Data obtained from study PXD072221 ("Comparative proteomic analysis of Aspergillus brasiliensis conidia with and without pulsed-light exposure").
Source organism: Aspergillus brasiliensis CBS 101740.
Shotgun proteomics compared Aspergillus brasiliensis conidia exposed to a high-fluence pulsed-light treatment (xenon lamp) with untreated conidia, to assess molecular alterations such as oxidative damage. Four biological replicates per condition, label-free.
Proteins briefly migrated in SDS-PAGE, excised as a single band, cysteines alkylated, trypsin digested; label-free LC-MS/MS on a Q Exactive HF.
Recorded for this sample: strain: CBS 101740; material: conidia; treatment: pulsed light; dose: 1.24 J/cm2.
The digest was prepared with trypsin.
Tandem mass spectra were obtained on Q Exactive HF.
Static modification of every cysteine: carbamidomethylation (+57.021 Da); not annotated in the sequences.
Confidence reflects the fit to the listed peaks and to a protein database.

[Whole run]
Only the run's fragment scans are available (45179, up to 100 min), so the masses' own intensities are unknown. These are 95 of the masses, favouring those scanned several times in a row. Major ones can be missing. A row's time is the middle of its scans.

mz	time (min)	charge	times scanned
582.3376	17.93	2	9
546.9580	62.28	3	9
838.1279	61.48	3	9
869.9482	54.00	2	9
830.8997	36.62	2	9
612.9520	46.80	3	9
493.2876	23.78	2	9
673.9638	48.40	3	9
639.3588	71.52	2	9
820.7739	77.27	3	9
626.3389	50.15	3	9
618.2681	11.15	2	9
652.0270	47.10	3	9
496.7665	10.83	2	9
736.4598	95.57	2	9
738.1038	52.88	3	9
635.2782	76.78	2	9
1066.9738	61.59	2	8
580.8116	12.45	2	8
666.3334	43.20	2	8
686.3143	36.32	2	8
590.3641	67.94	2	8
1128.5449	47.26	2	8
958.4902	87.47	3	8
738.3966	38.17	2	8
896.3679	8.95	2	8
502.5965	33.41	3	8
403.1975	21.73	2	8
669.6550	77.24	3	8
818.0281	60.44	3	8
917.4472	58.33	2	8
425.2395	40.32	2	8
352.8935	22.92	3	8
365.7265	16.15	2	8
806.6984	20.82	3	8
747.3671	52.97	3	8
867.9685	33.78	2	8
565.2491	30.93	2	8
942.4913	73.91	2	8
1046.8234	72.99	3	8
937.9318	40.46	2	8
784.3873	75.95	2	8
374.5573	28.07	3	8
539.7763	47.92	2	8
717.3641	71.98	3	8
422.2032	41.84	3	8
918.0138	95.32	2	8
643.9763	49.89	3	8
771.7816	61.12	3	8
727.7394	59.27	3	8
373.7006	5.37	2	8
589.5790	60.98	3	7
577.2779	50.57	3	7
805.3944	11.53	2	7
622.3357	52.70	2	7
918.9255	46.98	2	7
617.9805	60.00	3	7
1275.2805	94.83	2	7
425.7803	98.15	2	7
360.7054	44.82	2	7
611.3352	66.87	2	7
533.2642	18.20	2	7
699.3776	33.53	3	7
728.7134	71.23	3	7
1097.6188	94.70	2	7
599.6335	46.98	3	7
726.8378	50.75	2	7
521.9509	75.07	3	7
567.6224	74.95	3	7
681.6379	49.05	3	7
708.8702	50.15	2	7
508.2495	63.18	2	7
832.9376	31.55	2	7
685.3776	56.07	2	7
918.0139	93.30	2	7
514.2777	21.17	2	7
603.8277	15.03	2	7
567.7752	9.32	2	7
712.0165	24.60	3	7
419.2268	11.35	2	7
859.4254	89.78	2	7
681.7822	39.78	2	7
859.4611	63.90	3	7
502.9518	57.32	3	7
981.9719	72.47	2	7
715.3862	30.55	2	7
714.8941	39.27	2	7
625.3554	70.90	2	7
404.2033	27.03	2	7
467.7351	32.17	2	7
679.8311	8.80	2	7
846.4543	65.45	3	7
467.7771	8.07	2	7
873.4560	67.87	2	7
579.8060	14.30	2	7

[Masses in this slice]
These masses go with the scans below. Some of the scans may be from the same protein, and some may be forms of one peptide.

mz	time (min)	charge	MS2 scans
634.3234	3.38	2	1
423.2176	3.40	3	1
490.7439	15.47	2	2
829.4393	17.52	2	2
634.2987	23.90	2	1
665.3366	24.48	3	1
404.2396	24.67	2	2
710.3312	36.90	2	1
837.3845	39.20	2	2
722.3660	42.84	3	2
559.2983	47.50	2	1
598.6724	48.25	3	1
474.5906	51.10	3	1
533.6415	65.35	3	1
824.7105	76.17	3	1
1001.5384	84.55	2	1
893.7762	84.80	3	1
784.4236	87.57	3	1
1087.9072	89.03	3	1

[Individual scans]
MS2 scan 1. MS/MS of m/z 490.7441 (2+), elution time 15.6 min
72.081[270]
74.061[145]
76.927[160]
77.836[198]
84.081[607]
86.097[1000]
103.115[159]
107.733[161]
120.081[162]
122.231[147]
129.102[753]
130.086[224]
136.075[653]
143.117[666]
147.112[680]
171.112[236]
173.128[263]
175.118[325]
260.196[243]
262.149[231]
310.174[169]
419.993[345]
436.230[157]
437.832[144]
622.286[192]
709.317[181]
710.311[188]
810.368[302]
What each peak is:
y1	175.118
y3	436.230
y5	622.286
y6	709.317
y7	810.368
b2	171.112
a2	143.117
immonium V	72.081
immonium T	74.061
immonium F	120.081
Proposed sequence: AVTSGEFNR
Estimated confidence: firm, 99%
Source protein: Cobalamin-independent methionine synthase MetE C-terminal/archaeal domain-containing protein (ASPBRDRAFT_193510, A0A1L9USW4)

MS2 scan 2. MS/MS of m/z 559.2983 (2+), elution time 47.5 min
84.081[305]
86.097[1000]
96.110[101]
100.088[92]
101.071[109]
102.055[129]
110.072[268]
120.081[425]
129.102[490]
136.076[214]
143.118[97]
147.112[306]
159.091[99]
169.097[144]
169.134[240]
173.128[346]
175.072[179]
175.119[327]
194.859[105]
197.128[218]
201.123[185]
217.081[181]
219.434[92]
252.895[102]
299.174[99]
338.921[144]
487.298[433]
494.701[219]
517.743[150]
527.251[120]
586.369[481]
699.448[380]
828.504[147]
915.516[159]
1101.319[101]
What each peak is:
y1	175.119
y4	487.298
y5	586.369
y6	699.448
y7	828.504
y8	915.516
a2	175.072
immonium L/I	86.097
immonium Q	101.071
immonium E	102.055
Proposed sequence: DSSELVAQLR
Estimated confidence: firm, 99%
Source protein: T-complex protein 1 subunit alpha (ASPBRDRAFT_200508, A0A1L9U5E9)

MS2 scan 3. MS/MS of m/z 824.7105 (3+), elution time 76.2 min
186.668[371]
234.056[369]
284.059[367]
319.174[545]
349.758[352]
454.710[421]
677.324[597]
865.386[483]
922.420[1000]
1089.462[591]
What each peak is:
y3	319.174
y7	677.324
y9	865.386
y10	922.420
b9	1089.462
Proposed sequence: SDDHVM(ox)QFLFAELGTSGSVDGSR picked at isotope +1
Estimated confidence: tentative, 60%
Source protein: Translation initiation factor IF2/IF5 domain-containing protein (ASPBRDRAFT_191860, A0A1L9UV84), if the peptide is right

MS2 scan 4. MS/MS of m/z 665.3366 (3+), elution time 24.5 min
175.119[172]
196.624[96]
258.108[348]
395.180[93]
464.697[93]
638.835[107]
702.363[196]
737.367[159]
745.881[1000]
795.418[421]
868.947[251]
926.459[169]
What each peak is:
y1	175.119
y13++	702.363
y14++	745.881
y15++	795.418
y16++	868.947
y17++	926.459
b3	258.108
y14-NH3++	737.367
Proposed sequence: AADFVSAGSGETREEALKR
Estimated confidence: good, 90%
Source protein: Cobalamin-independent methionine synthase MetE C-terminal/archaeal domain-containing protein (ASPBRDRAFT_193510, A0A1L9USW4)

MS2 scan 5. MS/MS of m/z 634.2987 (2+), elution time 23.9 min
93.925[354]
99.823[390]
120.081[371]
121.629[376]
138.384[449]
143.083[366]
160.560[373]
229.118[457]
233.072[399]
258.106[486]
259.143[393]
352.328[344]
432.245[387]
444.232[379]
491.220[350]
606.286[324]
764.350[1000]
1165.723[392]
What each peak is:
y6	606.286
y8	764.350
b2	143.083
b3	258.106
y2-NH3	259.143
immonium F	120.081
Proposed sequence: AADFVSAGSGETR
Estimated confidence: good, 90%
Source protein: Cobalamin-independent methionine synthase MetE C-terminal/archaeal domain-containing protein (ASPBRDRAFT_193510, A0A1L9USW4)

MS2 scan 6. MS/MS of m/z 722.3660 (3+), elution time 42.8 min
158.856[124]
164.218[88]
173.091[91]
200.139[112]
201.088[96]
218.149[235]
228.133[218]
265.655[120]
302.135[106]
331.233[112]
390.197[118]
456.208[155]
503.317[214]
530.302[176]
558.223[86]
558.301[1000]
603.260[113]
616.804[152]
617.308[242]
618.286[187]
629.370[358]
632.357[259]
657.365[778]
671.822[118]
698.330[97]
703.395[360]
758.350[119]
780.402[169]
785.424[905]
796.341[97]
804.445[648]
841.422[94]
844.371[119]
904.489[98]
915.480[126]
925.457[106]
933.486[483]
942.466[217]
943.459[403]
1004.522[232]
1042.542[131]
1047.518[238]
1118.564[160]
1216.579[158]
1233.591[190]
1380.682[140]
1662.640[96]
What each peak is:
y2	218.149
y3	331.233
y5	503.317
y6	632.357
y7	703.395
y8	804.445
y9	933.486
y10	1004.522
y11	1118.564
y12	1233.591
b6	558.301
b7	657.365
b8	785.424
b10	1047.518
b12++	616.804
y2-H2O	200.139
a6	530.302
a7	629.370
int(TA)	173.091
int(AE)	201.088
int(VQ)	228.133
int(AET)	302.135
Proposed sequence: SRGTGVVQFDNAETAETAIAK
Estimated confidence: firm, 99%
Source protein: RRM domain-containing protein (ASPBRDRAFT_121603, A0A1L9UNF0)

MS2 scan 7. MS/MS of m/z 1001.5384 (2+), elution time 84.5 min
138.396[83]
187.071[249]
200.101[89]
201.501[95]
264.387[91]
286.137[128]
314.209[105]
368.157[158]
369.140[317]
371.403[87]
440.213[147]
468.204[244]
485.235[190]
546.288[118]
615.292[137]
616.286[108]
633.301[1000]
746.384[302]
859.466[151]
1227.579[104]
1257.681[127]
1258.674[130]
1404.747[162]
What each peak is:
y6	633.301
y7	746.384
y8	859.466
y12	1257.681
y13	1404.747
b2	200.101
b5	485.235
y6-H2O	615.292
b4-H2O	368.157
b4-NH3	369.140
b5-NH3	468.204
int(GE)	187.071
int(GEV)	286.137
y12 iso1	1258.674
Proposed sequence: QAGEVIFADVLLLPNGMSK
Estimated confidence: good, 90%
Source protein: RRM domain-containing protein (ASPBRDRAFT_121603, A0A1L9UNF0)

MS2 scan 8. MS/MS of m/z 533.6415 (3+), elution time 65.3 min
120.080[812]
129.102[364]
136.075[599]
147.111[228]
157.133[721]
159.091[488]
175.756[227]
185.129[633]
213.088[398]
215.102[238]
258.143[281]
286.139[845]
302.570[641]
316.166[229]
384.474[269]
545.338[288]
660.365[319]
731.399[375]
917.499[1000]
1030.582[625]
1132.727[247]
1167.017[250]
What each peak is:
y1	147.111
y4	545.338
y5	660.365
y6	731.399
y8	917.499
y9	1030.582
b2	185.129
y1-H2O	129.102
a2	157.133
int(VD)	215.102
int(SVA)	258.143
int(AVD)	286.139
Proposed sequence: IAVDAVLSVADLERK
Estimated confidence: firm, 99%
Source protein: T-complex protein 1 subunit epsilon (ASPBRDRAFT_36852, A0A1L9V1G1)

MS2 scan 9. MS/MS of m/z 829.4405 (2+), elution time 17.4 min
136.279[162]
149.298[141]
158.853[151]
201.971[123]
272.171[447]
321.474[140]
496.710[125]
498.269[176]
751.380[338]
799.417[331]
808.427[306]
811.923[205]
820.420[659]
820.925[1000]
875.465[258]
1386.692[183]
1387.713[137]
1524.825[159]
What each peak is:
y2	272.171
y4	498.269
b7	875.465
b11	1386.692
parent-H2O++	820.420
parent-NH3++	820.925
Proposed sequence: LVYVREDREPEPR
Estimated confidence: good, 90%
Source protein: RRM domain-containing protein (ASPBRDRAFT_121603, A0A1L9UNF0)

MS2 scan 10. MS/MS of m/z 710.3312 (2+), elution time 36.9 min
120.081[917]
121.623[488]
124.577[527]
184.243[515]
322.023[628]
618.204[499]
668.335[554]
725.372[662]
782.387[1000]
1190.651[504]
What each peak is:
y8	668.335
y9	725.372
y10	782.387
immonium F	120.081
Proposed sequence: GGFGGNFGGPPGGAGGR picked at isotope +1
Estimated confidence: tentative, 60%
Source protein: RRM domain-containing protein (ASPBRDRAFT_121603, A0A1L9UNF0), if the peptide is right

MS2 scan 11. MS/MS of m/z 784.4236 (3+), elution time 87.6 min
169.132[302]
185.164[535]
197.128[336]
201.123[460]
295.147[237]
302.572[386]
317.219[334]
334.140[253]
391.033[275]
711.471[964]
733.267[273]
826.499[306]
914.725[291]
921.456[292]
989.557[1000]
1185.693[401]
What each peak is:
y3	317.219
y7	711.471
y8	826.499
y9	989.557
y11	1185.693
a2	185.164
int(PV-CO)	169.132
int(PV)	197.128
int(TV)	201.123
int(AFD)	334.140
Proposed sequence: IVDSAFTVAFDPVYDPLLAAVK
Estimated confidence: tentative, 60%
Source protein: Methionine aminopeptidase 2 (ASPBRDRAFT_66336, A0A1L9UIE1), if the peptide is right

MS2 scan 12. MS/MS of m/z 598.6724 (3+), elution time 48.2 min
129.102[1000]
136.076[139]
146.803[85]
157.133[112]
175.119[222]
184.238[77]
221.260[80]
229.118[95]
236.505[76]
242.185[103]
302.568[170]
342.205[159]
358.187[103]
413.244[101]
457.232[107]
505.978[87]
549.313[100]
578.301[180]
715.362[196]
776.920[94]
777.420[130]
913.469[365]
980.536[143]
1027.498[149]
What each peak is:
y1	175.119
y5	578.301
y6	715.362
y6++	358.187
y8	913.469
y8++	457.232
y9	1027.498
y14++	776.920
b2	242.185
y14++ iso1	777.420
Proposed sequence: LKLDLLANPTHGAQFR
Estimated confidence: good, 90%
Source protein: Coatomer subunit delta (ASPBRDRAFT_39296, A0A1L9UR04)

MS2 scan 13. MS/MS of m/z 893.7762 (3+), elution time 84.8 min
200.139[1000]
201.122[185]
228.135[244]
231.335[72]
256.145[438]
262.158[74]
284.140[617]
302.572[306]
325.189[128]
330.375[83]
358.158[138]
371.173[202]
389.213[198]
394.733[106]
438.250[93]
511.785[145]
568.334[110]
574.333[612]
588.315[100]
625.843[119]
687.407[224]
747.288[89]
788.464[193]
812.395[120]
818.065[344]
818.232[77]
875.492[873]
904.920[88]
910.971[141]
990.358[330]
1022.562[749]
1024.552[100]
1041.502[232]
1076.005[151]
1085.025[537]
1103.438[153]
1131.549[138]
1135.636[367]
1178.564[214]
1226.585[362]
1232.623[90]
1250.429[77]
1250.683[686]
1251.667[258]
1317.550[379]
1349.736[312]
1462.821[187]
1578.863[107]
What each peak is:
y3	389.213
y5	574.333
y6	687.407
y7	788.464
y7++	394.733
y8	875.492
y8++	438.250
y9	1022.562
y9++	511.785
y10	1135.636
y10++	568.334
y11	1250.683
y11++	625.843
y12	1349.736
y13	1462.821
y16++	910.971
y18++	1041.502
y19++	1085.025
y21++	1226.585
y21+++	818.065
b2	228.135
b3	325.189
y19-H2O++	1076.005
a2	200.139
int(PW-CO)	256.145
int(PW)	284.140
int(EDL)	358.158
int(PWS)	371.173
Proposed sequence: NLPWSTCNEDLVDLFSTIGKVDR
Estimated confidence: firm, 99%
Source protein: RRM domain-containing protein (ASPBRDRAFT_121603, A0A1L9UNF0)

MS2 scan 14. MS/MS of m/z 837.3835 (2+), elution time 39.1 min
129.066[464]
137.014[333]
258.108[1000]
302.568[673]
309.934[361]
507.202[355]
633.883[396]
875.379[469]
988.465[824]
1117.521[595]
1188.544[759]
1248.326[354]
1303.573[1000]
What each peak is:
y7	875.379
y8	988.465
y9	1117.521
y10	1188.544
y11	1303.573
b2	129.066
b3	258.108
Proposed sequence: GAEIDAELQAEDEQR
Estimated confidence: firm, 99%
Source protein: Uncharacterized protein (ASPBRDRAFT_115268, A0A1L9V025)

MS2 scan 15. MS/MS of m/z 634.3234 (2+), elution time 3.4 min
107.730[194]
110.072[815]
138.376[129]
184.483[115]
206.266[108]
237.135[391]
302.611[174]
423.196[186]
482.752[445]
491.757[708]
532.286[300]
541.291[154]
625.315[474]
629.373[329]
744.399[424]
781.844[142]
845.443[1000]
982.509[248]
What each peak is:
y6	629.373
y7	744.399
y8	845.443
y9	982.509
y9++	491.757
y10++	541.291
b4	423.196
y9-H2O++	482.752
y10-H2O++	532.286
parent-H2O++	625.315
int(VH)	237.135
immonium H	110.072
Proposed sequence: ADVHTDATGRPK
Estimated confidence: good, 90%
Source protein: RRM domain-containing protein (ASPBRDRAFT_121603, A0A1L9UNF0)

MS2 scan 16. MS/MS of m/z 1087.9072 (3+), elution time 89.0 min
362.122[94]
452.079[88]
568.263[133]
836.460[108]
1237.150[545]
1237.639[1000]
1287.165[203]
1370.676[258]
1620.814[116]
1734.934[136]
What each peak is:
y8	836.460
y12	1370.676
y14	1620.814
y24++	1237.150
Proposed sequence: TLESGSIVPGGGAVETALHIYLEEFAVTVGSR picked at isotope +2
Estimated confidence: tentative, 60%
Source protein: T-complex protein 1 subunit alpha (ASPBRDRAFT_200508, A0A1L9U5E9), if the peptide is right

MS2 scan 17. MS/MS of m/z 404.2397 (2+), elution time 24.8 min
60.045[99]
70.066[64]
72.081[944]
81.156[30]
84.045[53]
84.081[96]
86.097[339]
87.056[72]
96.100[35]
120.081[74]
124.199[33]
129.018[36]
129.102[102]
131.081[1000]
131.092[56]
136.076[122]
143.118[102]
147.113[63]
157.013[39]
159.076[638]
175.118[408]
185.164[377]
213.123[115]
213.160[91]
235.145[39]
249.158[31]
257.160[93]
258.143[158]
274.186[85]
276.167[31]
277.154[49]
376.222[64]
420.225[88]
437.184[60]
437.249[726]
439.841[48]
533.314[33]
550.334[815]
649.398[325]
What each peak is:
y1	175.118
y2	274.186
y3	437.249
y4	550.334
y5	649.398
b2	159.076
b3	258.143
y2-NH3	257.160
y3-NH3	420.225
a1	60.045
a2	131.081
int(VI-CO)	185.164
int(VI)	213.160
int(IY-CO)	249.158
int(IY)	277.154
int(VIY)	376.222
immonium V	72.081
immonium L/I	86.097
immonium Y	136.076
Proposed sequence: SAVIYVR
Estimated confidence: firm, 98%
Source protein: RRM domain-containing protein (ASPBRDRAFT_121603, A0A1L9UNF0)

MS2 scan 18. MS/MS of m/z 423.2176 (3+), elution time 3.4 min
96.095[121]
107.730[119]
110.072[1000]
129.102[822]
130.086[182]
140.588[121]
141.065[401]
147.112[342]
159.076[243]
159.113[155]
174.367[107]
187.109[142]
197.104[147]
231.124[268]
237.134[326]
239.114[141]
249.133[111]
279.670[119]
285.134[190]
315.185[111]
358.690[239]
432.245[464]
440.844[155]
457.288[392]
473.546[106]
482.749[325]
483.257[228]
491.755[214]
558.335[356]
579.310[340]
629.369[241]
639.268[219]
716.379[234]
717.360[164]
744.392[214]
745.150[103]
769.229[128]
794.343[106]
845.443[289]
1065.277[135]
The same neutral mass as scan 15, in a different charge state and at about the same time. Recurring here: that scan's y6, y7, y8 and y9++.
What each peak is:
y1	147.112
y4	457.288
y5	558.335
y5++	279.670
y6	629.369
y6++	315.185
y7	744.392
y8	845.443
y9++	491.755
b6	639.268
y1-H2O	129.102
y1-NH3	130.086
y9-H2O++	482.749
a2	159.076
int(VH)	237.134
int(HT)	239.114
immonium H	110.072
Proposed sequence: ADVHTDATGRPK
Estimated confidence: firm, 99%
Source protein: RRM domain-containing protein (ASPBRDRAFT_121603, A0A1L9UNF0)

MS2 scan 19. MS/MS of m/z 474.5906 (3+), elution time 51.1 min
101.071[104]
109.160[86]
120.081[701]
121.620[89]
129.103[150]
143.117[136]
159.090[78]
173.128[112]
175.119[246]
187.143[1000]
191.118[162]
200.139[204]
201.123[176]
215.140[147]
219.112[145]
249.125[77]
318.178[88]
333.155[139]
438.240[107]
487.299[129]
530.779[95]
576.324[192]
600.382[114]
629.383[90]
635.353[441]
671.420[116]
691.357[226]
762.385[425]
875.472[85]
What each peak is:
y1	175.119
y4	576.324
y5	691.357
y6	762.385
y7	875.472
y7++	438.240
y9++	530.779
b2	215.140
a2	187.143
int(FA-CO)	191.118
int(FA)	219.112
int(FAN)	333.155
immonium F	120.081
Proposed sequence: TIFANIADICKR
Estimated confidence: firm, 99%
Source protein: Translation initiation factor IF2/IF5 domain-containing protein (ASPBRDRAFT_191860, A0A1L9UV84)

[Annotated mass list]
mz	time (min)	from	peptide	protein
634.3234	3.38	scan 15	ADVHTDATGRPK	RRM domain-containing protein (A0A1L9UNF0)
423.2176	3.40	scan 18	ADVHTDATGRPK	RRM domain-containing protein (A0A1L9UNF0)
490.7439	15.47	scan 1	AVTSGEFNR	Cobalamin-independent methionine synthase MetE C-terminal/archaeal domain-containing protein (A0A1L9USW4)
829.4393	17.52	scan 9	LVYVREDREPEPR	RRM domain-containing protein (A0A1L9UNF0)
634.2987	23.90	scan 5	AADFVSAGSGETR	Cobalamin-independent methionine synthase MetE C-terminal/archaeal domain-containing protein (A0A1L9USW4)
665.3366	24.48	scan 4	AADFVSAGSGETREEALKR	Cobalamin-independent methionine synthase MetE C-terminal/archaeal domain-containing protein (A0A1L9USW4)
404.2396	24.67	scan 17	SAVIYVR	RRM domain-containing protein (A0A1L9UNF0)
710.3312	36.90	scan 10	GGFGGNFGGPPGGAGGR picked at isotope +1 (uncertain)	RRM domain-containing protein (A0A1L9UNF0), if the peptide is right
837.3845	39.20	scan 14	GAEIDAELQAEDEQR	Uncharacterized protein (A0A1L9V025)
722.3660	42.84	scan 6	SRGTGVVQFDNAETAETAIAK	RRM domain-containing protein (A0A1L9UNF0)
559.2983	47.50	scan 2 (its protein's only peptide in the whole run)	DSSELVAQLR	T-complex protein 1 subunit alpha (A0A1L9U5E9) (rests on one peptide)
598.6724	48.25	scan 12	LKLDLLANPTHGAQFR	Coatomer subunit delta (A0A1L9UR04)
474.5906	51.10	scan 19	TIFANIADICKR	Translation initiation factor IF2/IF5 domain-containing protein (A0A1L9UV84)
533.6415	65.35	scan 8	IAVDAVLSVADLERK	T-complex protein 1 subunit epsilon (A0A1L9V1G1)
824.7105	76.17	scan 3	SDDHVM(ox)QFLFAELGTSGSVDGSR picked at isotope +1 (uncertain)	Translation initiation factor IF2/IF5 domain-containing protein (A0A1L9UV84), if the peptide is right
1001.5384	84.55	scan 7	QAGEVIFADVLLLPNGMSK	RRM domain-containing protein (A0A1L9UNF0)
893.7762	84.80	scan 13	NLPWSTCNEDLVDLFSTIGKVDR	RRM domain-containing protein (A0A1L9UNF0)
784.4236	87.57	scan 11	IVDSAFTVAFDPVYDPLLAAVK (uncertain)	Methionine aminopeptidase 2 (A0A1L9UIE1), if the peptide is right
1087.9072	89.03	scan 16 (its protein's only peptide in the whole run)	TLESGSIVPGGGAVETALHIYLEEFAVTVGSR picked at isotope +2 (uncertain)	T-complex protein 1 subunit alpha (A0A1L9U5E9), if the peptide is right (rests on one peptide)

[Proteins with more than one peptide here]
- Scans 1, 4 and 5: 3 peptides of Cobalamin-independent methionine synthase MetE C-terminal/archaeal domain-containing protein (ASPBRDRAFT_193510, A0A1L9USW4). These scans cover residues 66-74 and 349-367 of its 408 residues.
- Scans 6, 7, 9, 13, 15, 17 and 18: 6 peptides of RRM domain-containing protein (ASPBRDRAFT_121603, A0A1L9UNF0). These scans cover residues 129-147, 178-190, 254-265, 383-412 and 423-443 of its 487 residues. Scan 10 may belong here too.